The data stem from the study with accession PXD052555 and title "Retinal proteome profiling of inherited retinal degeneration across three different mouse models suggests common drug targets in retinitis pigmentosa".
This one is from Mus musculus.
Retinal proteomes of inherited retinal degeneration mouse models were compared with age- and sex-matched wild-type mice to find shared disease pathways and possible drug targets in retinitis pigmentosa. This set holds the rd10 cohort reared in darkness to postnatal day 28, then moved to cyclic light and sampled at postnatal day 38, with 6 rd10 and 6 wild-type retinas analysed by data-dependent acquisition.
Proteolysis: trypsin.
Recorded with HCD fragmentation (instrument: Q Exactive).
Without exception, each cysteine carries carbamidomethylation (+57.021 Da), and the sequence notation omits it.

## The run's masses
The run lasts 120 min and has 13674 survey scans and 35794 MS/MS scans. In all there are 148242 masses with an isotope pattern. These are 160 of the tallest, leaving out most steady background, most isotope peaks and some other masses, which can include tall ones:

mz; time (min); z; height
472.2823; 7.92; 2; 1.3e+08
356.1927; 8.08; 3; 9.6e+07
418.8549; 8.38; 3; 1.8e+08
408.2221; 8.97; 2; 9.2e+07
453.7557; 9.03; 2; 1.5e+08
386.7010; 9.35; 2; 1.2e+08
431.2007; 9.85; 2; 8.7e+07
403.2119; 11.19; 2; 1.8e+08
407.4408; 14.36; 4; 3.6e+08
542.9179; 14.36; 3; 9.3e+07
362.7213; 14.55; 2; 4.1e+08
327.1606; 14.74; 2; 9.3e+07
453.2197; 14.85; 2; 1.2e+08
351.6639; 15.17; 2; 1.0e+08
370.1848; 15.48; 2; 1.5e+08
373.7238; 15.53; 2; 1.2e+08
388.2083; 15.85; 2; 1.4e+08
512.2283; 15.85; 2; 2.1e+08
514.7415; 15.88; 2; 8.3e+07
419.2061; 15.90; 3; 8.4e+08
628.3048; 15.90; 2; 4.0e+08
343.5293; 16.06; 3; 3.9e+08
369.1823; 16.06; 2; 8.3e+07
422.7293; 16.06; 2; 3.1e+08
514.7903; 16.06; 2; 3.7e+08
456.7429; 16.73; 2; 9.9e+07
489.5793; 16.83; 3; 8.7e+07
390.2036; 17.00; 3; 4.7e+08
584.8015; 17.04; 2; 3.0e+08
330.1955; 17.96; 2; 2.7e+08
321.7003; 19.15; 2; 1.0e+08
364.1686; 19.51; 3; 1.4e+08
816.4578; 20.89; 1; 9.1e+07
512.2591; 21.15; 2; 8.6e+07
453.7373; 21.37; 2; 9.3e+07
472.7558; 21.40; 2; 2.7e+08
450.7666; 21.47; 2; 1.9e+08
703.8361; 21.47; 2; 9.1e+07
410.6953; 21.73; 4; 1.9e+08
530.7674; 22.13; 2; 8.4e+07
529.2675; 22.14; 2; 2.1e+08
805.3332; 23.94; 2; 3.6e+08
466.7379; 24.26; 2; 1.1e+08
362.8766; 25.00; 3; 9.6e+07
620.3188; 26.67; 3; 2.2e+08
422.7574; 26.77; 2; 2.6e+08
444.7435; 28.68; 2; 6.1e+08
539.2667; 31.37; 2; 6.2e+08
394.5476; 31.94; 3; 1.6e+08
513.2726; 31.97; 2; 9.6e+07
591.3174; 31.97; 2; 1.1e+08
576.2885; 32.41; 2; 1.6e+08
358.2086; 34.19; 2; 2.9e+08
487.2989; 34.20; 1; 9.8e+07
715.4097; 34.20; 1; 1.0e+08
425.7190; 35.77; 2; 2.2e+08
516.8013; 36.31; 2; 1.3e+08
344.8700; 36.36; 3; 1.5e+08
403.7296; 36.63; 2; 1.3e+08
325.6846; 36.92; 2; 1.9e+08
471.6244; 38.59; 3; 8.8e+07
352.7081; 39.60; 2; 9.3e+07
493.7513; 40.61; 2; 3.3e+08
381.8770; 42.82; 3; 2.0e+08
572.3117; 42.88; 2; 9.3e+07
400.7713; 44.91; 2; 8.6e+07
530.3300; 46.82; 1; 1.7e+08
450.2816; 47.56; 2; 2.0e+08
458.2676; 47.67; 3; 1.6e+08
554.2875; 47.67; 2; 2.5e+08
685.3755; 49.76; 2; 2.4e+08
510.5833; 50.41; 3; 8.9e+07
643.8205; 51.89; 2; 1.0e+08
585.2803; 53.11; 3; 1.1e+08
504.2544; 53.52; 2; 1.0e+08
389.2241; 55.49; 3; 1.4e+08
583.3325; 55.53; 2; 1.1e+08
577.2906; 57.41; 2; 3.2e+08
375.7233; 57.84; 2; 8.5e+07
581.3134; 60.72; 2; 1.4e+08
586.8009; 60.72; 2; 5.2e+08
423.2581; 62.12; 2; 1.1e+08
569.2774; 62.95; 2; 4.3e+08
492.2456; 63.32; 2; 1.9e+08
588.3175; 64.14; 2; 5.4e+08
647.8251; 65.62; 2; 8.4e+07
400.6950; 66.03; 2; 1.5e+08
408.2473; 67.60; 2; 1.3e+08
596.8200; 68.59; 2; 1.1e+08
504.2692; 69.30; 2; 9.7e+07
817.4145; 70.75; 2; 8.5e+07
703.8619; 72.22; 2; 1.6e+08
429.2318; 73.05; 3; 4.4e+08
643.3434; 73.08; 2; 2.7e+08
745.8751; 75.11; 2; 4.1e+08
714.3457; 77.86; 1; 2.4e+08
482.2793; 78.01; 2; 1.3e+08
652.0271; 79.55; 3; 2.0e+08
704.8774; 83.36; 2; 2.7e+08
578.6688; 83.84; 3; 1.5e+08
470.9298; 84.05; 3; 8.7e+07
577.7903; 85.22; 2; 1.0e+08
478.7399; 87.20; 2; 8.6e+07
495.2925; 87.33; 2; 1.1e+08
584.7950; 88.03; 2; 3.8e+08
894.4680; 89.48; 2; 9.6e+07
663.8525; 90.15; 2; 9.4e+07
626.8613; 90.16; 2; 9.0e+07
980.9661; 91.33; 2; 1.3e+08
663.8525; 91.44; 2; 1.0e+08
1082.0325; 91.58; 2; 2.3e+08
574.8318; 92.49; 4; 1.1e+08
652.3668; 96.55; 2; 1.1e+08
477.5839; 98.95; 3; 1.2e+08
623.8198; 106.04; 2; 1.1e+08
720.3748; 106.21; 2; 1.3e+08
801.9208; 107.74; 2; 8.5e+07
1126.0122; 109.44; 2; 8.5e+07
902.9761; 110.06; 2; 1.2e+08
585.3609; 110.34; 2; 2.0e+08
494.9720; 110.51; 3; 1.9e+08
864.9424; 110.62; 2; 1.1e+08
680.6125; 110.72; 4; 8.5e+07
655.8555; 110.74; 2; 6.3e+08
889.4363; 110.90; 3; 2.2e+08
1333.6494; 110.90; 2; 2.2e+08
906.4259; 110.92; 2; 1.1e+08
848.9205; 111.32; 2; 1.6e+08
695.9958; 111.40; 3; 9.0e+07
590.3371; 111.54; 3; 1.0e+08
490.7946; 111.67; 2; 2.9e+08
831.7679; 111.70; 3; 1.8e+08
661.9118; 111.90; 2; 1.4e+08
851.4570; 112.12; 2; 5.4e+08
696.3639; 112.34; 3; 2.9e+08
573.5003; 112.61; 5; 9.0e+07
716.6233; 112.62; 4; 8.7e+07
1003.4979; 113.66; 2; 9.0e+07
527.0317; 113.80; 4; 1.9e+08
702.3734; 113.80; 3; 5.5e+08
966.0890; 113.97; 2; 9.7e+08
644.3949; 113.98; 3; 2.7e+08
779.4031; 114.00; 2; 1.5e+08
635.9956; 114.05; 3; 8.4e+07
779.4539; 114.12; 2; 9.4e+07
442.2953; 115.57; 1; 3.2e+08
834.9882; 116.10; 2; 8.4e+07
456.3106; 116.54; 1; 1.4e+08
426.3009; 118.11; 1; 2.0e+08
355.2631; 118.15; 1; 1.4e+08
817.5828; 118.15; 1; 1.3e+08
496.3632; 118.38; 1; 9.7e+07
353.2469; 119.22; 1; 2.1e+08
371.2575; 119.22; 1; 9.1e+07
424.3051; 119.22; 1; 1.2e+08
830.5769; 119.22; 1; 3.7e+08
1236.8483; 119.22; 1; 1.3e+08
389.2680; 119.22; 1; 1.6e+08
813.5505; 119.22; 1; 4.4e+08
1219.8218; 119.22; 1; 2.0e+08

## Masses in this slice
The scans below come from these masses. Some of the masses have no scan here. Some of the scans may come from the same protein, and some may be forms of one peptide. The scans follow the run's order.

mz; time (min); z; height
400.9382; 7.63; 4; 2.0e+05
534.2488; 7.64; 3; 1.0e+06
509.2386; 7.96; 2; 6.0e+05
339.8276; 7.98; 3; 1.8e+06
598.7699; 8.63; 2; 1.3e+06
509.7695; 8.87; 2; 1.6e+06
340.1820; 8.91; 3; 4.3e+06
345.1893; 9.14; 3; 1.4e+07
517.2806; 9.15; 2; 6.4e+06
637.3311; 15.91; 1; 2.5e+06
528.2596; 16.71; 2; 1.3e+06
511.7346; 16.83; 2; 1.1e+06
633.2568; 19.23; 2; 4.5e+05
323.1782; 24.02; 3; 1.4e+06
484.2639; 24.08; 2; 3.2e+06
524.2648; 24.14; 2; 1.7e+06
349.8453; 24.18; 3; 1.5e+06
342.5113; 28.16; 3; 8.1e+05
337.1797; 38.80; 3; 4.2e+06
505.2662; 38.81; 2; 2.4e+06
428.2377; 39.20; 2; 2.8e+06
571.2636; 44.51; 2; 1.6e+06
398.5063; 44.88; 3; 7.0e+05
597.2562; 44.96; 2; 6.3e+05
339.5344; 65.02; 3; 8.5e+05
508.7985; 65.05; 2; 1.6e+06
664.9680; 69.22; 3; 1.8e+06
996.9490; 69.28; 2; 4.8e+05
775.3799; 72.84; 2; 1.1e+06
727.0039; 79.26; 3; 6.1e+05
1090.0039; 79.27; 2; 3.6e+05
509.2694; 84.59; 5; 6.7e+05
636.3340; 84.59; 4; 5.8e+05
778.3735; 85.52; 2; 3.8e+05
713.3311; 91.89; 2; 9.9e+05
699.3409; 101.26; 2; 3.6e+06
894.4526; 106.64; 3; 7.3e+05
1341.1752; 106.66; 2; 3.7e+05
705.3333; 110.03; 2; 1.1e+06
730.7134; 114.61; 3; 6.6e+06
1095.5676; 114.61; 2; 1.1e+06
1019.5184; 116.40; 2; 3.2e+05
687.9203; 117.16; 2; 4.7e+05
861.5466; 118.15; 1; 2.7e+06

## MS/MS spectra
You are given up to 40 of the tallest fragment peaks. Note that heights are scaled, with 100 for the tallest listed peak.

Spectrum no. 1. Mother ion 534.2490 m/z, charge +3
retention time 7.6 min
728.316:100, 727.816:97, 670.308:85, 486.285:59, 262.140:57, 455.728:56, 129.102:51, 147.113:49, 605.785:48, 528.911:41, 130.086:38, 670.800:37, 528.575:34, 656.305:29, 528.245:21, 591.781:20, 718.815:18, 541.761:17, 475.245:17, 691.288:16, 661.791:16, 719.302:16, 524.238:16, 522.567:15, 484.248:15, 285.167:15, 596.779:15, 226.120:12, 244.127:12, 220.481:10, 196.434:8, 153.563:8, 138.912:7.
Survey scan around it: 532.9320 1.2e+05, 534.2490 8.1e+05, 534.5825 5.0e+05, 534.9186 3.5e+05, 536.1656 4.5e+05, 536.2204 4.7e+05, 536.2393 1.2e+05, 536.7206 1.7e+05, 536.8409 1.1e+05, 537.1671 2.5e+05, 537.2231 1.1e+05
Best hit: QRQPREDGNEEDK [near certain]
Source protein: Y-box-binding protein 1 (Ybx1, P62960)
Fragment matches: 728.316 (y12-NH3^2) | 727.816 (b12^2) | 670.308 (b11^2) | 262.140 (y2) | 455.728 (b7^2) | 129.102 (y1-H2O) | 147.113 (y1) | 605.785 (b10^2) | 528.911 (prec-NH3^3 M+1) | 130.086 (y1-NH3) | 528.575 (prec-NH3^3) | 528.245 (prec-H2O^3) | 718.815 (b12-H2O^2) | 691.288 (y6) | 661.791 (b11-NH3^2) | 719.302 (b12-NH3^2) | 285.167 (b2) | 596.779 (b10-H2O^2) | 226.120 (QP internal) | 244.127 (y2-H2O)

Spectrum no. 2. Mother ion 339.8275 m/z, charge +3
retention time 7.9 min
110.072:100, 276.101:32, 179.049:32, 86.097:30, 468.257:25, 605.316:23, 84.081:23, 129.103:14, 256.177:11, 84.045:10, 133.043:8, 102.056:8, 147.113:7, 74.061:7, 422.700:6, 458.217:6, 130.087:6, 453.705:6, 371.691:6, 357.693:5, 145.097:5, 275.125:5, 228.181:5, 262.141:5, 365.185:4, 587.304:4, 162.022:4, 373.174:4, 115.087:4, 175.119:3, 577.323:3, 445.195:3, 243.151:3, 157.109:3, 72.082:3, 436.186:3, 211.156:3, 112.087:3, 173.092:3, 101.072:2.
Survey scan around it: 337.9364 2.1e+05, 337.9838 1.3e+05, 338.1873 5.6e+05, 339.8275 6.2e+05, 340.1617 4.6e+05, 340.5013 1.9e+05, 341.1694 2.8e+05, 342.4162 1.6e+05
Best hit: RVPDHHPC [near certain]
Source protein: T-complex protein 1 subunit beta (Cct2, P80314)
Fragment matches: 110.072 (imm(H)) | 276.101 (y2) | 179.049 (y1) | 468.257 (b4) | 605.316 (b5) | 256.177 (b2) | 133.043 (imm(C(cam))) | 371.691 (b6^2) | 275.125 (HH internal) | 228.181 (a2) | 587.304 (b5-H2O) | 577.323 (a5) | 72.082 (imm(V)) | 112.087 (imm(R-NH3))

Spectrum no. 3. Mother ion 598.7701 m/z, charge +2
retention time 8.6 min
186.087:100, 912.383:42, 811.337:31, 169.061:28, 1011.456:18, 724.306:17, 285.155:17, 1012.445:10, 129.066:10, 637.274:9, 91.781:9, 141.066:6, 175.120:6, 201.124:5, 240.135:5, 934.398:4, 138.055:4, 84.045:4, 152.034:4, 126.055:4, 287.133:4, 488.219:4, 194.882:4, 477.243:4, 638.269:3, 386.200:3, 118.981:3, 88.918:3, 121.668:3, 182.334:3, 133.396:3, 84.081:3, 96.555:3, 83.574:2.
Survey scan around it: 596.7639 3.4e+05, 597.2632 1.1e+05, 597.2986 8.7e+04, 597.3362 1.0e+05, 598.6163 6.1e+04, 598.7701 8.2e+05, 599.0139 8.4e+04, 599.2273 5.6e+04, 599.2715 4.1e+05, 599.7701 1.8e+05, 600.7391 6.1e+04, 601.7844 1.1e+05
Best hit: GQVTSSCSSQR [near certain]
Source protein: Glucose 1,6-bisphosphate synthase (Pgm2l1, Q8CAA7)
Fragment matches: 186.087 (b2) | 912.383 (y8) | 811.337 (y7) | 169.061 (b2-NH3) | 1011.456 (y9) | 724.306 (y6) | 285.155 (b3) | 637.274 (y5) | 175.120 (y1) | 201.124 (VT internal) | 84.045 (imm(Q-NH3)) | 477.243 (y4) | 386.200 (b4)

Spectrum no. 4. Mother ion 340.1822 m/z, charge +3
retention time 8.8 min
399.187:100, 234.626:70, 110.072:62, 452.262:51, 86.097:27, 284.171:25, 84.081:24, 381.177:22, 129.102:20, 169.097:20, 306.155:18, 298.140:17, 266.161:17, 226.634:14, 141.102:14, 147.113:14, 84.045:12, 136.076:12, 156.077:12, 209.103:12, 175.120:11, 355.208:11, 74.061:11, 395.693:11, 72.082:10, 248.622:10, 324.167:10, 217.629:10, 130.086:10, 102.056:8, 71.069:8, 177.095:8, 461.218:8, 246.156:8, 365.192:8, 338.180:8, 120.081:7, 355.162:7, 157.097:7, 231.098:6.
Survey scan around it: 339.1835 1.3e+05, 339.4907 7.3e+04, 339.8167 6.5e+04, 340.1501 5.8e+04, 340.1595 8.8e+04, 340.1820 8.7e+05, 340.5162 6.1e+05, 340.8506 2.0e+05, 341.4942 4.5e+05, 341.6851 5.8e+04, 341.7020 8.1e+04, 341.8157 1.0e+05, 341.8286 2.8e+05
Best hit: PAETPAPAHK [near certain]
Source protein: Dihydrolipoyllysine-residue succinyltransferase component of 2-oxoglutarate dehydrogenase complex, mitochondrial (Dlst, Q9D2G2)
Fragment matches: 399.187 (b4) | 110.072 (imm(H)) | 452.262 (y4) | 284.171 (y2) | 84.081 (imm(K-NH3)) | 381.177 (b4-H2O) | 129.102 (y1-H2O) | 169.097 (b2) | 306.155 (PAH internal) | 298.140 (b3) | 266.161 (y2-H2O) | 226.634 (y4^2) | 141.102 (a2) | 147.113 (y1) | 84.045 (imm(E-H2O)) | 209.103 (AH internal) | 355.208 (y3) | 74.061 (y1^2) | 130.086 (y1-NH3) | 102.056 (imm(E)) | 338.180 (y3-NH3) | 231.098 (ET internal)

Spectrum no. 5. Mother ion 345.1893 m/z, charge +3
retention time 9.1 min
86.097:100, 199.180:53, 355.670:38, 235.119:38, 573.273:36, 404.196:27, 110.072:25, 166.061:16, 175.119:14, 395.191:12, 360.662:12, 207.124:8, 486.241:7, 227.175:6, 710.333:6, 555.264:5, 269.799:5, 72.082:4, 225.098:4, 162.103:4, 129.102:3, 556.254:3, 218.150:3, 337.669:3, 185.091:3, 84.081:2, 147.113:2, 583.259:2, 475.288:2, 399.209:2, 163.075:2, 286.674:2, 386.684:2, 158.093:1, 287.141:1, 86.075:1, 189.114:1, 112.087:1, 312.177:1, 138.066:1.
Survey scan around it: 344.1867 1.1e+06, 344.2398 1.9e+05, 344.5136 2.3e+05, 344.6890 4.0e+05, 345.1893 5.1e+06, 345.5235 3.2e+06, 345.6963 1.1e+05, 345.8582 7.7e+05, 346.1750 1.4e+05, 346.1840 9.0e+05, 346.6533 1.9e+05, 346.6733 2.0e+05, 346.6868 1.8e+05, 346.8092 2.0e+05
Best hit: LIPHSSSHR [near certain]
Source protein: Gamma-crystallin E (Cryge, Q03740)
Fragment matches: 86.097 (imm(L/I)) | 199.180 (a2) | 355.670 (y6^2) | 235.119 (PH internal) | 573.273 (y5) | 404.196 (y7^2) | 110.072 (imm(H)) | 175.119 (y1) | 395.191 (y7-H2O^2) | 207.124 (PH-CO internal) | 486.241 (y4) | 227.175 (b2) | 710.333 (y6) | 555.264 (y5-H2O) | 269.799 (y7^3) | 225.098 (HS internal) | 399.209 (y3) | 158.093 (y1-NH3) | 287.141 (y5^2) | 112.087 (imm(R-NH3)) | 312.177 (y2)

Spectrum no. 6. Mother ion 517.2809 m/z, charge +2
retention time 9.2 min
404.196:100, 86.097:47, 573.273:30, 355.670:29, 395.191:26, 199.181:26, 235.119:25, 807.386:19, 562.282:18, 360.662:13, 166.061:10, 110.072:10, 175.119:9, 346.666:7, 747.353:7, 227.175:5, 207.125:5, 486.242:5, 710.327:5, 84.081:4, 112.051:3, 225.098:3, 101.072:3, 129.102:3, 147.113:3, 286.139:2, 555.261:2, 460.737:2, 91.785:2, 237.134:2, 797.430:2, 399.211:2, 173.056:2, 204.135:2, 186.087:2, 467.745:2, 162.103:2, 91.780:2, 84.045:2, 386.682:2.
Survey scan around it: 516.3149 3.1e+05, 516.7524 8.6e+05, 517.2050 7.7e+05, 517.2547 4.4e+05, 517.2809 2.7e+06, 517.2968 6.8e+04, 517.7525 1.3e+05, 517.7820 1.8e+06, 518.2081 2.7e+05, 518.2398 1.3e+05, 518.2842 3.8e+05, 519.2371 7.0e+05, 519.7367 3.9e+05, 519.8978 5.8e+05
The same neutral mass as scan 5, at another charge and at about the same time. The peaks in common include that scan's b2, y1, y3, y4, y5, y6, y6^2 and y7^2.
Best hit: LIPHSSSHR [near certain]
Source protein: Gamma-crystallin E (Cryge, Q03740)
Fragment matches: 404.196 (y7^2) | 86.097 (imm(L/I)) | 573.273 (y5) | 355.670 (y6^2) | 395.191 (y7-H2O^2) | 199.181 (a2) | 235.119 (PH internal) | 807.386 (y7) | 110.072 (imm(H)) | 175.119 (y1) | 346.666 (y6-H2O^2) | 227.175 (b2) | 207.125 (PH-CO internal) | 486.242 (y4) | 710.327 (y6) | 225.098 (HS internal) | 555.261 (y5-H2O) | 460.737 (y8^2) | 399.211 (y3)

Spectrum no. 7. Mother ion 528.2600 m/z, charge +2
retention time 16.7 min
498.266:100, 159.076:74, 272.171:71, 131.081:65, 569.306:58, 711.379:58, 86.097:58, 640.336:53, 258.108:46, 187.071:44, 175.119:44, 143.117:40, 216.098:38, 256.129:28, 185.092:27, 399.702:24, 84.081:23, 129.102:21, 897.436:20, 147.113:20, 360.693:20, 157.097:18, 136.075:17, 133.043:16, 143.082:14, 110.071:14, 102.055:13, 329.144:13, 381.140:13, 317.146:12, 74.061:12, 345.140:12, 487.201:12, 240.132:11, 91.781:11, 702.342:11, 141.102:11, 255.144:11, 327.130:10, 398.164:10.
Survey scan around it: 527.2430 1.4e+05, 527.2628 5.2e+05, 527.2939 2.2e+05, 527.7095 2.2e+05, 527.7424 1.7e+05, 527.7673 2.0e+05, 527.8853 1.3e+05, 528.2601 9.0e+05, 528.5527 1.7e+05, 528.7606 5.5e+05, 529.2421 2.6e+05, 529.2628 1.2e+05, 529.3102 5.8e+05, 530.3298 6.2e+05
Best hit: SAGEAAAPEPR [near certain]
Source protein: Wolframin (Wfs1, P56695)
Fragment matches: 498.266 (y4) | 159.076 (b2) | 272.171 (y2) | 131.081 (a2) | 569.306 (y5) | 711.379 (y7) | 640.336 (y6) | 258.108 (AGE internal) | 187.071 (GE internal) | 175.119 (y1) | 216.098 (b3) | 897.436 (y9) | 143.082 (AA internal) | 102.055 (imm(E)) | 329.144 (AGEA internal) | 317.146 (a4) | 345.140 (b4) | 240.132 (AAP internal) | 255.144 (y2-NH3) | 327.130 (b4-H2O) | 398.164 (b5-H2O)

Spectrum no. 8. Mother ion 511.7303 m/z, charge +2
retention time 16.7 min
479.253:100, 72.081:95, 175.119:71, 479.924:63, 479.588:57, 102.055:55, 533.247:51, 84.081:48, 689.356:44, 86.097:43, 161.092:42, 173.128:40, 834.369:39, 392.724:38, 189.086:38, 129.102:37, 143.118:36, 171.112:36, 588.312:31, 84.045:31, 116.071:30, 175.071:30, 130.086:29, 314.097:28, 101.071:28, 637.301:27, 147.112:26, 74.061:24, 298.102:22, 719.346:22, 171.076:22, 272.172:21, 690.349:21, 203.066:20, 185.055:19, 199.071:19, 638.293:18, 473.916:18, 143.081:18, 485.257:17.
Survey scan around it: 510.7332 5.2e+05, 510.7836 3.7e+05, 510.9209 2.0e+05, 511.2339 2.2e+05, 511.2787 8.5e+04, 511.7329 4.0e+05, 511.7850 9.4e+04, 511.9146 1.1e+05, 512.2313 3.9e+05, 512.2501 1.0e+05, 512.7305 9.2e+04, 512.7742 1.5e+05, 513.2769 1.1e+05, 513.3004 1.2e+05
Best hit: STDSVTCPR [near certain]
Source protein: CD177 antigen (Cd177, Q8R2S8)
Fragment matches: 72.081 (imm(V)) | 175.119 (y1) | 533.247 (y4) | 161.092 (a2) | 834.369 (y7) | 189.086 (b2) | 74.061 (imm(T)) | 719.346 (y6) | 171.076 (b2-H2O) | 272.172 (y2)

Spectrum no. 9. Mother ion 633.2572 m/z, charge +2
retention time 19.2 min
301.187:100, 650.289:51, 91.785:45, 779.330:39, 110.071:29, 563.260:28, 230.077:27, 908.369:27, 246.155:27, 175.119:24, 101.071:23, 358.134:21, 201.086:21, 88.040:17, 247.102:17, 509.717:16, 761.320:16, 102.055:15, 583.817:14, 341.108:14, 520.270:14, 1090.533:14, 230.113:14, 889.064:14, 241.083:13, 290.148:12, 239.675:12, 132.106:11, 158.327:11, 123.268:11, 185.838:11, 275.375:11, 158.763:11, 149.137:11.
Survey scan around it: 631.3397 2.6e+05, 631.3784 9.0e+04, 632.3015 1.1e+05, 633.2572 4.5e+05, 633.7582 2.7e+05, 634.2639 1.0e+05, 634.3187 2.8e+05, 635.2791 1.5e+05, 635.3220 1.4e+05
Best hit: DNQEESGMEAR [near certain]
Source protein: CAAX prenyl protease 1 homolog (Zmpste24, Q80W54)
Fragment matches: 650.289 (y6) | 779.330 (y7) | 563.260 (y5) | 230.077 (b2) | 908.369 (y8) | 246.155 (y2) | 175.119 (y1) | 101.071 (imm(Q)) | 358.134 (b3) | 201.086 (EA internal) | 88.040 (a1) | 509.717 (y9-H2O^2) | 761.320 (y7-H2O) | 102.055 (imm(E)) | 341.108 (b3-NH3)

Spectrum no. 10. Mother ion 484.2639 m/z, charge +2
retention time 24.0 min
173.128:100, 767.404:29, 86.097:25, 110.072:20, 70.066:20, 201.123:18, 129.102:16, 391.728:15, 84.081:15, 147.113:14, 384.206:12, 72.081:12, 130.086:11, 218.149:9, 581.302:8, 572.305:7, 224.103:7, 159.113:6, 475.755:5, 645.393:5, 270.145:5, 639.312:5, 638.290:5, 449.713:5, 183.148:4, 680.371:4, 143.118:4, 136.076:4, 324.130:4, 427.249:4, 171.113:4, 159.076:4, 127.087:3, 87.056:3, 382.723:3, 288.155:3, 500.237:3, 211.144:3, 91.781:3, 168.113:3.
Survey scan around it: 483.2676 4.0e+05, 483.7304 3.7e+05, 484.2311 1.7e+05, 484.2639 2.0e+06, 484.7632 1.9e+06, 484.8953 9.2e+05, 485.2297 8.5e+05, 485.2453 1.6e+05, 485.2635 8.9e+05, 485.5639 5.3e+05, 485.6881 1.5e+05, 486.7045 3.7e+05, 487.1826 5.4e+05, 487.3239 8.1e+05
Best hit: SISVYRDK [near certain]
Source protein: Thy-1 membrane glycoprotein (Thy1, P01831)
Fragment matches: 173.128 (a2) | 767.404 (y6) | 86.097 (imm(L/I)) | 201.123 (b2) | 129.102 (y1-H2O) | 84.081 (imm(K-NH3)) | 147.113 (y1) | 384.206 (y6^2) | 72.081 (imm(V)) | 130.086 (y1-NH3) | 581.302 (y4) | 475.755 (prec-NH3^2) | 270.145 (b3-H2O) | 680.371 (y5) | 136.076 (imm(Y)) | 288.155 (b3)

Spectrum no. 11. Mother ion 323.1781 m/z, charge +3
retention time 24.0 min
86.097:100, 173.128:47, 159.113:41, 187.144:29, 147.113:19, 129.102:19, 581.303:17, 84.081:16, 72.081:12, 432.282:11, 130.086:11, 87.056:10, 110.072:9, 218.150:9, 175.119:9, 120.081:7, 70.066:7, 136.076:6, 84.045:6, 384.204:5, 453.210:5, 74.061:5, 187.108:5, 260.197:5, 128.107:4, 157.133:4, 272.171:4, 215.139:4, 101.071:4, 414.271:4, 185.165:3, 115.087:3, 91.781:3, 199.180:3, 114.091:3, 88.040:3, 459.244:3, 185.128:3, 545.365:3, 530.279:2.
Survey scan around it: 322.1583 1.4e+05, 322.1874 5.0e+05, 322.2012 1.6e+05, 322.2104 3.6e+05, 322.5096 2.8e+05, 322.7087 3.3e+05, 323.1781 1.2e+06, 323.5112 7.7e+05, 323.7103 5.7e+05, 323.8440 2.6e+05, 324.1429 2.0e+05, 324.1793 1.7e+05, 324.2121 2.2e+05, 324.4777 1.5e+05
Same neutral mass as scan 10, in a different charge state and at about the same time. Shared peaks include scan 10's y1, y4 and y6^2.
Best hit: SISVYRDK [likely]
Source protein: Thy-1 membrane glycoprotein (Thy1, P01831), if the peptide is right
Fragment matches: 86.097 (imm(L/I)) | 173.128 (a2) | 159.113 (SV-CO internal) | 147.113 (y1) | 129.102 (y1-H2O) | 581.303 (y4) | 84.081 (imm(K-NH3)) | 72.081 (imm(V)) | 130.086 (y1-NH3) | 136.076 (imm(Y)) | 384.204 (y6^2) | 74.061 (y1^2) | 187.108 (SV internal) | 88.040 (imm(D))

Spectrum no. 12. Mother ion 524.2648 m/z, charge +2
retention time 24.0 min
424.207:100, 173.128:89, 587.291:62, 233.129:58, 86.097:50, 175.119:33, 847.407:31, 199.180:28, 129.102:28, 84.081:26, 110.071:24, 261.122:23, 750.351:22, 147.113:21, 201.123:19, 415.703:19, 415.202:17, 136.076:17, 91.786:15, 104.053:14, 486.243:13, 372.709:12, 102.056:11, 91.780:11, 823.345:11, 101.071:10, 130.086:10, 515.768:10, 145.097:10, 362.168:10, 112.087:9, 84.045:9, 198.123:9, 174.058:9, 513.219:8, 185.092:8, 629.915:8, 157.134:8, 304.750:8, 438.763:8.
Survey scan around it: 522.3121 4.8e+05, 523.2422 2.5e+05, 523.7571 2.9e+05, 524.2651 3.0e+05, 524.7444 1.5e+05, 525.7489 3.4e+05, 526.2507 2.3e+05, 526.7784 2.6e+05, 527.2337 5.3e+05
Best hit: SIPYTSSHR [near certain]
Source protein: Gamma-crystallin A (Cryga, P04345)
Fragment matches: 424.207 (y7^2) | 173.128 (a2) | 587.291 (y5) | 233.129 (PY-CO internal) | 86.097 (imm(L/I)) | 175.119 (y1) | 847.407 (y7) | 110.071 (imm(H)) | 261.122 (PY internal) | 750.351 (y6) | 201.123 (b2) | 415.202 (y7-H2O^2) | 136.076 (imm(Y)) | 486.243 (y4) | 362.168 (PYT internal) | 112.087 (imm(R-NH3))

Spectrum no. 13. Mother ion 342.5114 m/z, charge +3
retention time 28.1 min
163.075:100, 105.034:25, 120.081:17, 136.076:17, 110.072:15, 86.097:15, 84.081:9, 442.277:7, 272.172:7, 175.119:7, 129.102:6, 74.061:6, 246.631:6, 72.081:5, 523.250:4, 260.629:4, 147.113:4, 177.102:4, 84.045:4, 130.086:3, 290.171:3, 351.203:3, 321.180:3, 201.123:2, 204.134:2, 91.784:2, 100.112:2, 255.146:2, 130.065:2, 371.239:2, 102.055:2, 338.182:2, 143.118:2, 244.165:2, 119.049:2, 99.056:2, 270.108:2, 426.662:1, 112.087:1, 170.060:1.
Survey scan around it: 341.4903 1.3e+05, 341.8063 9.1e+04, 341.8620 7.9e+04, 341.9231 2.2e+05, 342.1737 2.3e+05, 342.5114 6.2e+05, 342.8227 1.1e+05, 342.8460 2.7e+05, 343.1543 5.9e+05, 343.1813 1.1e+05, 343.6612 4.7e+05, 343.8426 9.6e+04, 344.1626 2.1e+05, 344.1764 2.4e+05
Best hit: M[+15.9949]ADLHAVPR [near certain]
Source protein: Dihydropyrimidinase-related protein 3 (Dpysl3, Q62188)
Fragment matches: 110.072 (imm(H)) | 86.097 (imm(L/I)) | 442.277 (y4) | 272.172 (y2) | 175.119 (y1) | 72.081 (imm(V)) | 290.171 (y5^2) | 321.180 (prec-CH4SO^3) | 255.146 (y2-NH3) | 371.239 (y3) | 270.108 (b3-CH4SO) | 112.087 (imm(R-NH3))

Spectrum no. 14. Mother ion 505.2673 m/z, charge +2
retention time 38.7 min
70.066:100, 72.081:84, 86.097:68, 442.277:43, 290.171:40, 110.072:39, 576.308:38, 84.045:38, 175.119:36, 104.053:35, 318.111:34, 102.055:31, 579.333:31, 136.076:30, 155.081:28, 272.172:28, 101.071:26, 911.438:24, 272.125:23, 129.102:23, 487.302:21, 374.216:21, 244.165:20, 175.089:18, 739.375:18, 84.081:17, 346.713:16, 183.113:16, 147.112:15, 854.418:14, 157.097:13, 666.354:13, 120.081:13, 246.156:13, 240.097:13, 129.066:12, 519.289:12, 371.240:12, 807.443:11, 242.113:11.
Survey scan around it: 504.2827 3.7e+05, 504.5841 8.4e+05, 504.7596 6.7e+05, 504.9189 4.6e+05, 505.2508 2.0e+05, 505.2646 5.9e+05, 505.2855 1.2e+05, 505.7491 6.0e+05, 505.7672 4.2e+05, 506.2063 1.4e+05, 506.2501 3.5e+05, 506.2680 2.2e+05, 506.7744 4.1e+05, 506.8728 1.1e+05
Compared with scan 13, this peptide measures about 15.99 Da lighter. Shared peaks include scan 13's y1, y2, y3, y4 and y5^2.
Best hit: MADLHAVPR [near certain]
Source protein: Dihydropyrimidinase-related protein 3 (Dpysl3, Q62188)
Fragment matches: 70.066 (imm(P)) | 72.081 (imm(V)) | 86.097 (imm(L/I)) | 442.277 (y4) | 290.171 (y5^2) | 110.072 (imm(H)) | 175.119 (y1) | 104.053 (imm(M)) | 318.111 (b3) | 579.333 (y5) | 272.172 (y2) | 175.089 (a2) | 346.713 (y6^2) | 371.240 (y3) | 807.443 (y7)

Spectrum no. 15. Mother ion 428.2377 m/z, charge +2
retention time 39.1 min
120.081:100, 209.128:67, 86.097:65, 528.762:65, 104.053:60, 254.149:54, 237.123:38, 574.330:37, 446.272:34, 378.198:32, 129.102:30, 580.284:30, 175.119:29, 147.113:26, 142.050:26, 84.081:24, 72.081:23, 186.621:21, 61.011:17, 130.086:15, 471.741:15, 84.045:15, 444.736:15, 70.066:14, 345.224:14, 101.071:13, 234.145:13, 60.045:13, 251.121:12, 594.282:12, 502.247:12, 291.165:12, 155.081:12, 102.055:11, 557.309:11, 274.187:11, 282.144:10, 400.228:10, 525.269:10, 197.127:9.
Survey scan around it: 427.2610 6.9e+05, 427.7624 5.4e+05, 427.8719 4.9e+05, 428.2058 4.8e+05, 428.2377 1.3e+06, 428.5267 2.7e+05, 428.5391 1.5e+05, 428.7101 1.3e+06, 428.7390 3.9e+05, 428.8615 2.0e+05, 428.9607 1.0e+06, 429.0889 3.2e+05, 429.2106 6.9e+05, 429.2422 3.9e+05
Best hit: no reliable match

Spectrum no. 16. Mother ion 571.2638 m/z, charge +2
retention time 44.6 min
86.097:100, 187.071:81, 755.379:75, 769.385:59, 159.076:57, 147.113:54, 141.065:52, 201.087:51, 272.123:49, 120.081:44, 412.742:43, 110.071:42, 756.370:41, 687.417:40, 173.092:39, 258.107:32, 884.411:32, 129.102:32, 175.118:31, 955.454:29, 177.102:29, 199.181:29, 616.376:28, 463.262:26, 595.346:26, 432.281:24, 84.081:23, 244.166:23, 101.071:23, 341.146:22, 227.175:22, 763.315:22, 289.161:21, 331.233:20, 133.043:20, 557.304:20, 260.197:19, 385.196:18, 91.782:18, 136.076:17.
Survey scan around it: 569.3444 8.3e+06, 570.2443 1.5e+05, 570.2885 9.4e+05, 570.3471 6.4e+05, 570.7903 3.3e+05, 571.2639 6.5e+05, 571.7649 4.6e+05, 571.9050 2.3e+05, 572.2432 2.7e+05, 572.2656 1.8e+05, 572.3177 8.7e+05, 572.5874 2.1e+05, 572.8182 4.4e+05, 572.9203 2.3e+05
Best hit: ADAECYTALK [near certain]
Source protein: Erlin-2 (Erlin2, Q8BFZ9)
Fragment matches: 86.097 (imm(L/I)) | 187.071 (b2) | 755.379 (y6) | 159.076 (a2) | 147.113 (y1) | 258.107 (b3) | 884.411 (y7) | 129.102 (y1-H2O) | 955.454 (y8) | 595.346 (y5) | 432.281 (y4) | 84.081 (imm(K-NH3)) | 331.233 (y3) | 133.043 (imm(C(cam))) | 260.197 (y2) | 136.076 (imm(Y))

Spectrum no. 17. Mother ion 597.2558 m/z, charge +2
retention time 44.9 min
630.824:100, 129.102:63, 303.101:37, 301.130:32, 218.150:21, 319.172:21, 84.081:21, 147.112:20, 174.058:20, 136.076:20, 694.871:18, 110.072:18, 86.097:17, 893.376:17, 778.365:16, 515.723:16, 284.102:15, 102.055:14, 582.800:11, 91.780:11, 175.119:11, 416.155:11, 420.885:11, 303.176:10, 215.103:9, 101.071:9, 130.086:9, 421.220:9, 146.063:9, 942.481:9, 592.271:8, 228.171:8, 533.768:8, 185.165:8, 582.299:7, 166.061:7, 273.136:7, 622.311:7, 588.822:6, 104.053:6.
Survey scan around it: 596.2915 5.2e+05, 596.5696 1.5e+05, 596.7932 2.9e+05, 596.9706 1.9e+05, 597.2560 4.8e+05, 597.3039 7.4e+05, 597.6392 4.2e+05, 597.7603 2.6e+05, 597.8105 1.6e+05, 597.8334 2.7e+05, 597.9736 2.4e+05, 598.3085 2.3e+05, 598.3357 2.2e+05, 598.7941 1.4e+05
Best hit: YHDWGAMDAK [near certain]
Source protein: Gamma-crystallin A (Cryga, P04345)
Fragment matches: 129.102 (y1-H2O) | 301.130 (b2) | 218.150 (y2) | 84.081 (imm(K-NH3)) | 147.112 (y1) | 136.076 (imm(Y)) | 110.072 (imm(H)) | 893.376 (y8) | 515.723 (y9^2) | 416.155 (b3) | 130.086 (y1-NH3) | 592.271 (y6) | 273.136 (a2) | 104.053 (imm(M))

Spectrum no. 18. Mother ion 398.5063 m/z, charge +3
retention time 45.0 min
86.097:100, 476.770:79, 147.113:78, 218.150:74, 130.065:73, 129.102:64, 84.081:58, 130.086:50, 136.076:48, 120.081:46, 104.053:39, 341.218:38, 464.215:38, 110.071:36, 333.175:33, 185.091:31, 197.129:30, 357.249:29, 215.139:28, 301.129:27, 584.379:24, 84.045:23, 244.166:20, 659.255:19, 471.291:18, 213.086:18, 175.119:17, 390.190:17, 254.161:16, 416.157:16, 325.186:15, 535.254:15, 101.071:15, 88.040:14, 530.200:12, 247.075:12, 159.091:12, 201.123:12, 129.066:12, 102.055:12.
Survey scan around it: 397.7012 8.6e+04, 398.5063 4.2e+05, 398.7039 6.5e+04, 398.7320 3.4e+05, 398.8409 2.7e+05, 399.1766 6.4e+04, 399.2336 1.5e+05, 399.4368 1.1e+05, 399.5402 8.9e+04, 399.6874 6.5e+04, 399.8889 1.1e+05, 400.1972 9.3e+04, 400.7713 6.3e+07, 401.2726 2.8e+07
Same neutral mass as scan 17, at another charge and at about the same time. Recurring here: scan 17's b2, b3, y1 and y2.
Best hit: YHDWGAMDAK [near certain]
Source protein: Gamma-crystallin A (Cryga, P04345)
Fragment matches: 147.113 (y1) | 218.150 (y2) | 129.102 (y1-H2O) | 84.081 (imm(K-NH3)) | 130.086 (y1-NH3) | 136.076 (imm(Y)) | 104.053 (imm(M)) | 464.215 (y4) | 110.071 (imm(H)) | 333.175 (y3) | 301.129 (b2) | 659.255 (b5) | 416.157 (b3) | 535.254 (y5) | 88.040 (imm(D)) | 159.091 (imm(W)) | 201.123 (y2-NH3)

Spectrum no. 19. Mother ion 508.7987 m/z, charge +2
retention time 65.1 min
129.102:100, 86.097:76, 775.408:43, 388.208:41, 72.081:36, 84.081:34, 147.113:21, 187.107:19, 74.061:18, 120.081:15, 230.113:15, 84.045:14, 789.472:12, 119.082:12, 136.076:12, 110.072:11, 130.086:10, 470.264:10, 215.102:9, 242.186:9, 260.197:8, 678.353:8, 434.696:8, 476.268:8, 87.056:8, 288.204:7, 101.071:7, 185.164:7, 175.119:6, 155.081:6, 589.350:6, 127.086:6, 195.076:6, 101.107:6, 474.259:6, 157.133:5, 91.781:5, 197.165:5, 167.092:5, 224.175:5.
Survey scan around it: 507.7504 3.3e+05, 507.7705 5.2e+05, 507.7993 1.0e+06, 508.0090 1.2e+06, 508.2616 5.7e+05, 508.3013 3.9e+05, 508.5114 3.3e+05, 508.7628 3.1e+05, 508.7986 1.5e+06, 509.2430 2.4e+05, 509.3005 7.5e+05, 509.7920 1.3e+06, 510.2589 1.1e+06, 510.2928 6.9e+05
Best hit: KLPGFGEIR [near certain]
Source protein: Interphotoreceptor matrix proteoglycan 1 (Impg1, Q8R1W8)
Fragment matches: 86.097 (imm(L/I)) | 775.408 (y7) | 388.208 (y7^2) | 84.081 (imm(K-NH3)) | 120.081 (imm(F)) | 84.045 (imm(E-H2O)) | 242.186 (b2) | 678.353 (y6) | 288.204 (y2) | 175.119 (y1) | 101.107 (a1) | 224.175 (b2-H2O)

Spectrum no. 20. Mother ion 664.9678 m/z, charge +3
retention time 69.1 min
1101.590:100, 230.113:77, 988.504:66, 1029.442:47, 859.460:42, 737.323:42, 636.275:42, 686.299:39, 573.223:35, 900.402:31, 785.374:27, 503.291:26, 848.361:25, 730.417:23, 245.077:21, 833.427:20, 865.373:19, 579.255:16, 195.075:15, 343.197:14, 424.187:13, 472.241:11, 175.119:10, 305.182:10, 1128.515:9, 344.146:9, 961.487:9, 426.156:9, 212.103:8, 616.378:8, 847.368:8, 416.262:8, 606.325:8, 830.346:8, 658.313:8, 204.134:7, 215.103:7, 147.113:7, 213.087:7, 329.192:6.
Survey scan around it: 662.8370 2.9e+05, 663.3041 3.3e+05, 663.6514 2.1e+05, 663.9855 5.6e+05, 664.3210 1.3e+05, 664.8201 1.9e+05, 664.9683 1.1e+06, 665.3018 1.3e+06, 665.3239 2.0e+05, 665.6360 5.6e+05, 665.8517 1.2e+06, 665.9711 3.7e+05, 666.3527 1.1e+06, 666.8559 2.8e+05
Best hit: HGCAFLVDEVQTGGGCTGK [near certain]
Source protein: 4-aminobutyrate aminotransferase, mitochondrial (Abat, P61922)
Fragment matches: 230.113 (QT internal) | 1029.442 (b9) | 737.323 (y8) | 636.275 (y7) | 573.223 (b5) | 900.402 (b8) | 785.374 (b7) | 848.361 (y9-NH3) | 245.077 (DE internal) | 865.373 (y9) | 579.255 (y6) | 424.187 (y9-H2O^2) | 305.182 (y3) | 1128.515 (b10) | 344.146 (VDE internal) | 426.156 (b4) | 212.103 (QT-H2O internal) | 847.368 (y9-H2O) | 204.134 (y2) | 215.103 (VD internal) | 147.113 (y1)

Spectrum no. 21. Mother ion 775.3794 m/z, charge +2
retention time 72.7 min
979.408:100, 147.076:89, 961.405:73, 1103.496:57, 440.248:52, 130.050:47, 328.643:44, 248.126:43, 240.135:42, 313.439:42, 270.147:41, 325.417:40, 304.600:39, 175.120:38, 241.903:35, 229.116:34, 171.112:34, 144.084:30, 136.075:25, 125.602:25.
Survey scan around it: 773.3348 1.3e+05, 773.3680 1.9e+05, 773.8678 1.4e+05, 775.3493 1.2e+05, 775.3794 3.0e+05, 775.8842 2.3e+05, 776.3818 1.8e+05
Best hit: unidentified

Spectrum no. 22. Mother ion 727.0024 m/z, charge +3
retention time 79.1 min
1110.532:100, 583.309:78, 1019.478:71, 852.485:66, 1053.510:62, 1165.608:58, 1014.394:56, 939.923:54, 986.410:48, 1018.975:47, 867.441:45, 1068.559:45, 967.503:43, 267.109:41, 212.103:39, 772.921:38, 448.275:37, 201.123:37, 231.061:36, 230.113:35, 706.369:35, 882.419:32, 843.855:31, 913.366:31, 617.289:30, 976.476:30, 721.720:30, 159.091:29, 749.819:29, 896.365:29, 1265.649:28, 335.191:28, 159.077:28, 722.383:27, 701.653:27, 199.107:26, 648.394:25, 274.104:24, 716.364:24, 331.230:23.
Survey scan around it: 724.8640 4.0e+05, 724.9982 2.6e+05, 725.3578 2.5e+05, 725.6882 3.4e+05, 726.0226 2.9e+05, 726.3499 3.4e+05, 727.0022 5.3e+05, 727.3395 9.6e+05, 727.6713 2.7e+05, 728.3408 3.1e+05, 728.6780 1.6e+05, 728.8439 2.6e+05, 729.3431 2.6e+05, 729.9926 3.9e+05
Best hit: AASADSTTEGTPTDGFTVLSTK with a sodium ion in place of a proton (+21.982 Da); the site is not settled [very likely]
Source protein: Core histone macro-H2A.1 (Macroh2a1, Q9QZQ8)
Fragment matches: 583.309 (y11^2) | 1019.478 (y20^2 M+1) | 852.485 (y8) | 1165.608 (y11) | 1014.394 (b11) | 939.923 (y18^2) | 1018.975 (y20^2) | 1068.559 (y10) | 967.503 (y9) | 212.103 (b3-H2O) | 448.275 (y4) | 201.123 (TV internal) | 230.113 (b3) | 882.419 (y17^2) | 913.366 (b10) | 335.191 (y3) | 159.077 (AS internal) | 199.107 (TP internal) | 648.394 (y6) | 274.104 (SAD internal)

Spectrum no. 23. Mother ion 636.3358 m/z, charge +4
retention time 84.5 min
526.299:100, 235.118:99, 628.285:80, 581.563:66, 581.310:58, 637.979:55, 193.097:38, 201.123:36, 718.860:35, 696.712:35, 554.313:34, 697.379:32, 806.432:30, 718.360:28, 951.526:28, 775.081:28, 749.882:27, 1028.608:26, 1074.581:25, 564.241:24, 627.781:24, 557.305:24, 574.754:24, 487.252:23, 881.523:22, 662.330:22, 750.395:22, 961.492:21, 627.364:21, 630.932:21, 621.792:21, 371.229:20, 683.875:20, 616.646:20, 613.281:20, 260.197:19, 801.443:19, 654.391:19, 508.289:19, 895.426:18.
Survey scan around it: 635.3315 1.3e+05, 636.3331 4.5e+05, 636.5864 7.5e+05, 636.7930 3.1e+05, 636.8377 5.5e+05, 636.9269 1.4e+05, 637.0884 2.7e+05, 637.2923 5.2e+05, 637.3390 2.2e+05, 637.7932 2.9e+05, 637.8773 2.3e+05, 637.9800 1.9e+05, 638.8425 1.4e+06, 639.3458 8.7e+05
Best hit: GYPHWPARIDELPEGAVKPPANK [very likely]
Source protein: Hepatoma-derived growth factor-related protein 3 (Hdgfl3, Q9JMG7)
Fragment matches: 526.299 (y5) | 581.563 (y21^4 M+1) | 581.310 (y21^4) | 193.097 (a2) | 718.860 (b12^2 M+1) | 696.712 (y19^3) | 554.313 (y11^2) | 718.360 (b12^2) | 951.526 (y18^2) | 881.523 (y9) | 654.391 (y6) | 895.426 (b16^2)

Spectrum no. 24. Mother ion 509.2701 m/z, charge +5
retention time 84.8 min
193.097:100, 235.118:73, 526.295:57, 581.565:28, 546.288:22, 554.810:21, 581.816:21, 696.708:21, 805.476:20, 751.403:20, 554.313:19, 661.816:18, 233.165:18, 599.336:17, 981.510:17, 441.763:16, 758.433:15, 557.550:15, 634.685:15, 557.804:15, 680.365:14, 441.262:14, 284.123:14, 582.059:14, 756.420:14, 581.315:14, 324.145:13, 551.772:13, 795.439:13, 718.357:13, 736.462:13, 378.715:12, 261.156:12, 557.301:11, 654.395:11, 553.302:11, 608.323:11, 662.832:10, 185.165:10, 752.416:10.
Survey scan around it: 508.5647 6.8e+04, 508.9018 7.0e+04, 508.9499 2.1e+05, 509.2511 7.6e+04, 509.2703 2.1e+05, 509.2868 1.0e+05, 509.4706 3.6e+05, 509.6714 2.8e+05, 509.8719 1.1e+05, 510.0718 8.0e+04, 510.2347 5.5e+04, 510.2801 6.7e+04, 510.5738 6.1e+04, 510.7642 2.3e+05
The same neutral mass as scan 23, at another charge and at about the same time. The peaks in common include that scan's b12^2, y5, y6, y11^2 and y19^3.
Best hit: GYPHWPARIDELPEGAVKPPANK [very likely]
Source protein: Hepatoma-derived growth factor-related protein 3 (Hdgfl3, Q9JMG7)
Fragment matches: 193.097 (a2) | 526.295 (y5) | 554.810 (y11^2 M+1) | 696.708 (y19^3) | 554.313 (y11^2) | 661.816 (b11^2) | 634.685 (y18^3) | 441.262 (y9^2) | 284.123 (PEG internal) | 718.357 (b12^2) | 261.156 (y2) | 654.395 (y6)

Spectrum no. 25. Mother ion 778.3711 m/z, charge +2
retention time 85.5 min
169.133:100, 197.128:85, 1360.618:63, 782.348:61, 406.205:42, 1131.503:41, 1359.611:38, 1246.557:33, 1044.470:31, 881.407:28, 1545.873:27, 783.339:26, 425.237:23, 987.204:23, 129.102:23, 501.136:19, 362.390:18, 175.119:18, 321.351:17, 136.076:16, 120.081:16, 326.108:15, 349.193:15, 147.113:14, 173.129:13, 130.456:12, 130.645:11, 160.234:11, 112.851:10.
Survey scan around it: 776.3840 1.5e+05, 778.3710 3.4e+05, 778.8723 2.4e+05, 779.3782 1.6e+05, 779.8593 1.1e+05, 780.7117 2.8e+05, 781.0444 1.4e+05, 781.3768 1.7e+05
Best hit: PVLDSYVFNDGSSR [near certain]
Source protein: Tumor susceptibility gene 101 protein (Tsg101, Q61187)
Fragment matches: 169.133 (a2) | 197.128 (b2) | 1360.618 (y12 M+1) | 782.348 (y7) | 406.205 (y4) | 1131.503 (y10) | 1359.611 (y12) | 1044.470 (y9) | 881.407 (y8) | 425.237 (b4) | 175.119 (y1) | 136.076 (imm(Y)) | 120.081 (imm(F))

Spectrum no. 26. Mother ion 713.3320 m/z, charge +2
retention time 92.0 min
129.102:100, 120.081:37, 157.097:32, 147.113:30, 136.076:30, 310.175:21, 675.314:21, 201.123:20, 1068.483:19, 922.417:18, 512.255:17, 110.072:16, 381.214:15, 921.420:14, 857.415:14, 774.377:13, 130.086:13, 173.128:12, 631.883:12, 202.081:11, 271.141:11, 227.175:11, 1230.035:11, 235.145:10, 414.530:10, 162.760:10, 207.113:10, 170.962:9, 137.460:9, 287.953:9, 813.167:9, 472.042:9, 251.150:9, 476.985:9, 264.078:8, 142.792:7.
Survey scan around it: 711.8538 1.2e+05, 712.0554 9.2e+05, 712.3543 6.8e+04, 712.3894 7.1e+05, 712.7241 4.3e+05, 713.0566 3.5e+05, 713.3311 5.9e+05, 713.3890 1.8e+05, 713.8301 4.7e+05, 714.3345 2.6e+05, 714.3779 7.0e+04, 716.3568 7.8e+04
Best hit: GVNSFM[+15.9949]VYMAYK [near certain]
Source protein: Dihydropyrimidinase-related protein 3 (Dpysl3, Q62188)
Fragment matches: 129.102 (a2) | 120.081 (imm(F)) | 157.097 (b2) | 147.113 (y1) | 136.076 (imm(Y)) | 310.175 (y2) | 675.314 (y5) | 1068.483 (y8) | 512.255 (y4) | 381.214 (y3) | 921.420 (y7) | 774.377 (y6) | 130.086 (y1-NH3) | 202.081 (NS internal) | 271.141 (b3)

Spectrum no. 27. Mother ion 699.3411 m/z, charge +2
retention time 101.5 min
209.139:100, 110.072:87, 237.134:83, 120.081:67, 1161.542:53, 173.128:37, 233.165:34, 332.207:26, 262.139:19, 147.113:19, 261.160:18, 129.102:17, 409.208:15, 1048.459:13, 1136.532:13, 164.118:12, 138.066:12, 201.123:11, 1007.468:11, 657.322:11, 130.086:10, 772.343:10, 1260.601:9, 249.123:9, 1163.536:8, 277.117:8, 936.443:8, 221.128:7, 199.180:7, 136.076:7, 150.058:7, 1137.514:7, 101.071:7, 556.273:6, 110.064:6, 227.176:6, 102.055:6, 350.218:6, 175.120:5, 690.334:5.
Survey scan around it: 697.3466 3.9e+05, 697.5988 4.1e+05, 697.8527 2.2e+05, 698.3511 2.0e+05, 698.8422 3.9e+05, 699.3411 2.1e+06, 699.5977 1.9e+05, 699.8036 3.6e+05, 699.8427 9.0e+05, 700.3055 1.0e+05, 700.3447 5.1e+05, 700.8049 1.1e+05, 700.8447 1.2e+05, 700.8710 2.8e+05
Best hit: HVLFEDTFFDK [near certain]
Source protein: Synaptic vesicle glycoprotein 2B (Sv2b, Q8BG39)
Fragment matches: 209.139 (a2) | 110.072 (imm(H)) | 237.134 (b2) | 120.081 (imm(F)) | 1161.542 (y9) | 233.165 (LF-CO internal) | 332.207 (b3-H2O) | 262.139 (y2) | 147.113 (y1) | 261.160 (LF internal) | 129.102 (y1-H2O) | 409.208 (y3) | 1048.459 (y8) | 1136.532 (b9) | 657.322 (y5) | 130.086 (y1-NH3) | 772.343 (y6) | 1260.601 (y10) | 249.123 (TF internal) | 277.117 (FE internal) | 221.128 (TF-CO internal) | 556.273 (y4) | 102.055 (imm(E)) | 350.218 (b3) | 690.334 (prec-H2O^2)

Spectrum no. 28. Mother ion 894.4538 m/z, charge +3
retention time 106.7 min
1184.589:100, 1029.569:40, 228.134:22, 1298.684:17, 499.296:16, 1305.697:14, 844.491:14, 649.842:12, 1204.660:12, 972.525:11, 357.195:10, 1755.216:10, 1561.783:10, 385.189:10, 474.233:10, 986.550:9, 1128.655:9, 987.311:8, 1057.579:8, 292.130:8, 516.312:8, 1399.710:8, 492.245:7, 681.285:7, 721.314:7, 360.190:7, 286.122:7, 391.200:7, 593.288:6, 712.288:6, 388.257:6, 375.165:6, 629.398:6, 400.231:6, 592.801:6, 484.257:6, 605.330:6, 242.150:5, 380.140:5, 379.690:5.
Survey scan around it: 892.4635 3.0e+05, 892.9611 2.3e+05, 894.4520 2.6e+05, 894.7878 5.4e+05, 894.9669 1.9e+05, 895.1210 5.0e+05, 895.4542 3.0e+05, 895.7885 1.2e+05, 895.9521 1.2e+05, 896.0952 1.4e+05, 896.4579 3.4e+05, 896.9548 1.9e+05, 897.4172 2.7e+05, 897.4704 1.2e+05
Best hit: AELTNSGSPYYQELVGQSQLQLQK [very likely]
Source protein: Interphotoreceptor matrix proteoglycan 1 (Impg1, Q8R1W8)
Fragment matches: 1184.589 (y21^2) | 1029.569 (y9) | 499.296 (y4-NH3) | 844.491 (y7) | 1128.655 (y10) | 292.130 (YQ internal) | 516.312 (y4) | 681.285 (PYYQE internal) | 388.257 (y3) | 629.398 (y5) | 242.150 (QL internal)
Likely co-fragmented peptide: VQYTLPDGSTLDVGPAR (2+), giving 228.134 (b2) | 391.200 (b3) | 400.231 (y4) | 492.245 (b4) | 605.330 (b5) | 1561.783 (y15)

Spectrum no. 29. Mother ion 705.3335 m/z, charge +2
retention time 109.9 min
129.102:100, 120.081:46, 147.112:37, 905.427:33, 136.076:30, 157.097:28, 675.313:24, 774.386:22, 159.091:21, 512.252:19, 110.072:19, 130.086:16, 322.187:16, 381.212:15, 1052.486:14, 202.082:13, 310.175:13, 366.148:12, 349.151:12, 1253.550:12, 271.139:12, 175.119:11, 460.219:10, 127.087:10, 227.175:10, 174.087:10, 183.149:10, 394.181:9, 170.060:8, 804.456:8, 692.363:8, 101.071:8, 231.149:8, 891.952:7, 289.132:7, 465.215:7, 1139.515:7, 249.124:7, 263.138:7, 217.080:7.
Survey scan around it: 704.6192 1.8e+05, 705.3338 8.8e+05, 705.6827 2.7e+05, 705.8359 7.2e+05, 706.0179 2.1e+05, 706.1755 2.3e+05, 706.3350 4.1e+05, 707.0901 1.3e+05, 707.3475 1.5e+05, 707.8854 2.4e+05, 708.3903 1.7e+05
Relative to scan 26, the neutral mass is about 16.00 Da lighter. Shared peaks include that scan's b2, b3, y1, y2, y3, y4, y5 and y6. Moved by the same mass: scan 26's y7 to 905.427, y8 to 1052.486.
Best hit: GVNSFMVYMAYK [near certain]
Source protein: Dihydropyrimidinase-related protein 3 (Dpysl3, Q62188)
Fragment matches: 129.102 (a2) | 120.081 (imm(F)) | 147.112 (y1) | 905.427 (y7) | 136.076 (imm(Y)) | 157.097 (b2) | 675.313 (y5) | 774.386 (y6) | 512.252 (y4) | 130.086 (y1-NH3) | 381.212 (y3) | 1052.486 (y8) | 202.082 (NS internal) | 310.175 (y2) | 366.148 (SFM internal) | 349.151 (NSF internal) | 1253.550 (y10) | 271.139 (b3) | 174.087 (NS-CO internal) | 394.181 (MVY internal) | 465.215 (SFMV internal) | 1139.515 (y9) | 263.138 (VY internal)

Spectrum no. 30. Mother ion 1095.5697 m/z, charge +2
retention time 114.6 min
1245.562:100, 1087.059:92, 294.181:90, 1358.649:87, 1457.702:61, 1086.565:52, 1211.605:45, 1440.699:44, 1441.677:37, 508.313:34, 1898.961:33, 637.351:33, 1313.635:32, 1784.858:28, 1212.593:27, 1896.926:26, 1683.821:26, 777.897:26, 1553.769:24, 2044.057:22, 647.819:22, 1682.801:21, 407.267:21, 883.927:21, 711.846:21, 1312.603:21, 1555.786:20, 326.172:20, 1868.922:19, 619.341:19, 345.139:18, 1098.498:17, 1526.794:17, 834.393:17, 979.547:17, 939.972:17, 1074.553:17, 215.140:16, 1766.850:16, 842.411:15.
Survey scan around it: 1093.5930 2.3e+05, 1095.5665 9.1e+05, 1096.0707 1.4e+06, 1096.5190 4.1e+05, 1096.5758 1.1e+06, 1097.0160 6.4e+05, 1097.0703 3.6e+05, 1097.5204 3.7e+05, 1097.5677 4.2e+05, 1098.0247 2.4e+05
Best hit: EVFTRFCTGLTQIETLFK [very likely]
Source protein: Creatine kinase B-type (Ckb, Q04447)
Fragment matches: 1087.059 (prec-NH3^2) | 294.181 (y2) | 1086.565 (prec-H2O^2) | 1211.605 (b10) | 1440.699 (b12) | 508.313 (y4) | 637.351 (y5) | 1896.926 (b16) | 1553.769 (b13) | 2044.057 (b17) | 647.819 (b11-H2O^2) | 1682.801 (b14) | 407.267 (y3) | 883.927 (b15-NH3^2) | 711.846 (b12-H2O^2) | 619.341 (y5-H2O) | 1098.498 (b9) | 979.547 (y8) | 939.972 (b16-H2O^2) | 215.140 (LT internal) | 1766.850 (b15-NH3)

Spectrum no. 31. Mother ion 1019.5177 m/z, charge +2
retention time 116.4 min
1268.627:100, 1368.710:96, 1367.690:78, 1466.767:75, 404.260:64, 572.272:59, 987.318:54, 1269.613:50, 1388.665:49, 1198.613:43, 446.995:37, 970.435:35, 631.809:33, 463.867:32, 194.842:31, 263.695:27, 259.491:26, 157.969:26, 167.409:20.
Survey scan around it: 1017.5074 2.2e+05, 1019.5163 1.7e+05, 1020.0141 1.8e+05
Best hit: DGVSAAAVVAEMASFLDTRK [toss-up]
Source protein: Glucose 1,6-bisphosphate synthase (Pgm2l1, Q8CAA7), if the peptide is right
Fragment matches: 1268.627 (y11) | 1367.690 (y12) | 1466.767 (y13) | 404.260 (y3) | 572.272 (b7) | 1388.665 (b15-H2O)

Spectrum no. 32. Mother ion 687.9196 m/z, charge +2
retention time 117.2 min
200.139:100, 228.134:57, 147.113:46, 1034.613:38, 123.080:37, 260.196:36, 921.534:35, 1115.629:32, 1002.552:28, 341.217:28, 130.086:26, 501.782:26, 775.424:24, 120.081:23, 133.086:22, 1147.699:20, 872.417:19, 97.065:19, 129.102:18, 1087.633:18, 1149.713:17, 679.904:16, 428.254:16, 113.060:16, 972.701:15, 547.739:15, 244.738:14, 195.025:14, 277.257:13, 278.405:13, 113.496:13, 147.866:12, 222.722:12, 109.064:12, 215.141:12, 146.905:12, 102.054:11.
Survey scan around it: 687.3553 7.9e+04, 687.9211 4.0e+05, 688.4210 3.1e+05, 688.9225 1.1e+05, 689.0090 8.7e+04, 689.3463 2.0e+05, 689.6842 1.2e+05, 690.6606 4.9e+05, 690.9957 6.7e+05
Best hit: NLLLAEVINIIK with a sodium ion in place of a proton (+21.982 Da); the site is not settled [very likely]
Source protein: 4-aminobutyrate aminotransferase, mitochondrial (Abat, P61922)
Fragment matches: 200.139 (a2) | 228.134 (b2) | 147.113 (y1) | 1034.613 (y9) | 260.196 (y2) | 921.534 (y8) | 1115.629 (b10) | 1002.552 (b9) | 341.217 (b3) | 130.086 (y1-NH3) | 775.424 (b7) | 1147.699 (y10) | 129.102 (y1-H2O)

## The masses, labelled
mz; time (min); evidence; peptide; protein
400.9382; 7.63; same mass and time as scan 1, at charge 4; QRQPREDGNEEDK; Ybx1
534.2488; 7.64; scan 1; QRQPREDGNEEDK; Ybx1
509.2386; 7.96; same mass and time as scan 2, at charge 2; RVPDHHPC; Cct2
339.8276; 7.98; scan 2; RVPDHHPC; Cct2
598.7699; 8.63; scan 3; GQVTSSCSSQR; Pgm2l1
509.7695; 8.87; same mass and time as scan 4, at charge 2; PAETPAPAHK; Dlst
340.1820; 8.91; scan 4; PAETPAPAHK; Dlst
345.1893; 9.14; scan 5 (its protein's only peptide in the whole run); LIPHSSSHR; Cryge (rests on one peptide)
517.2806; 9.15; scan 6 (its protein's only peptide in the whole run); LIPHSSSHR; Cryge (rests on one peptide)
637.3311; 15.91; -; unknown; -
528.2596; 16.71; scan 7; SAGEAAAPEPR; Wfs1
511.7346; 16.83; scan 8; STDSVTCPR; Cd177
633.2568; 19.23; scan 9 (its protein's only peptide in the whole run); DNQEESGMEAR; Zmpste24 (rests on one peptide)
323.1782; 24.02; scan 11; SISVYRDK (uncertain); Thy1, if the peptide is right
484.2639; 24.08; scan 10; SISVYRDK; Thy1
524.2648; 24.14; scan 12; SIPYTSSHR; Cryga
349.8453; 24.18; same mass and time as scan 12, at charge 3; SIPYTSSHR; Cryga
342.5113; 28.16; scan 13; M[+15.9949]ADLHAVPR; Dpysl3
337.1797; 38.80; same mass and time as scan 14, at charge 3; MADLHAVPR; Dpysl3
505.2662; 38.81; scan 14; MADLHAVPR; Dpysl3
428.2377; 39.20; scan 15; unknown; -
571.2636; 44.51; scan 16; ADAECYTALK; Erlin2
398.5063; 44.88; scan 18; YHDWGAMDAK; Cryga
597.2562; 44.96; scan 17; YHDWGAMDAK; Cryga
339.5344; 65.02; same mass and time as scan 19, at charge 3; KLPGFGEIR; Impg1
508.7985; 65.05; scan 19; KLPGFGEIR; Impg1
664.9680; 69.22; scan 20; HGCAFLVDEVQTGGGCTGK; Abat
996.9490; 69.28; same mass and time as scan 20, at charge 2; HGCAFLVDEVQTGGGCTGK; Abat
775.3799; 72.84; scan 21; unknown; -
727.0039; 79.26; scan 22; AASADSTTEGTPTDGFTVLSTK with a sodium ion in place of a proton (+21.982 Da); the site is not settled; Macroh2a1
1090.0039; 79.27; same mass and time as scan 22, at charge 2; AASADSTTEGTPTDGFTVLSTK and a sodium ion in place of a proton (+21.982 Da), position not fixed by the fragments; Macroh2a1
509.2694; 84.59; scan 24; GYPHWPARIDELPEGAVKPPANK; Hdgfl3
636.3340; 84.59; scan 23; GYPHWPARIDELPEGAVKPPANK; Hdgfl3
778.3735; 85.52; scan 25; PVLDSYVFNDGSSR; Tsg101
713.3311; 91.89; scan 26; GVNSFM[+15.9949]VYMAYK; Dpysl3
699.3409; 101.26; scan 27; HVLFEDTFFDK; Sv2b
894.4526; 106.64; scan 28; AELTNSGSPYYQELVGQSQLQLQK; Impg1
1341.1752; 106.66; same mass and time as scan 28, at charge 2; AELTNSGSPYYQELVGQSQLQLQK; Impg1
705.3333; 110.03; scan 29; GVNSFMVYMAYK; Dpysl3
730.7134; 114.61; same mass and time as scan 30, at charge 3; EVFTRFCTGLTQIETLFK; Ckb
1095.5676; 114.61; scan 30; EVFTRFCTGLTQIETLFK; Ckb
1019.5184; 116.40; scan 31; DGVSAAAVVAEMASFLDTRK (uncertain); Pgm2l1, if the peptide is right
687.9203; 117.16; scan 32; NLLLAEVINIIK + a sodium ion in place of a proton (+21.982 Da) (site open); Abat
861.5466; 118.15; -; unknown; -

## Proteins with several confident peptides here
- Scans 12, 17 and 18: 2 peptides of Gamma-crystallin A (Cryga, P04345). These scans cover residues 81-89 and 154-163 of its 174 residues.
- Scans 13, 14, 26 and 29: 2 peptides of Dihydropyrimidinase-related protein 3 (Dpysl3, Q62188). These scans cover residues 160-171 and 488-496 of its 570 residues.
- Scans 19 and 28: 2 peptides of Interphotoreceptor matrix proteoglycan 1 (Impg1, Q8R1W8). These scans cover residues 252-275 and 279-287 of its 798 residues.
- Scans 20 and 32: 2 peptides of 4-aminobutyrate aminotransferase, mitochondrial (Abat, P61922). These scans cover residues 319-337 and 389-400 of its 500 residues.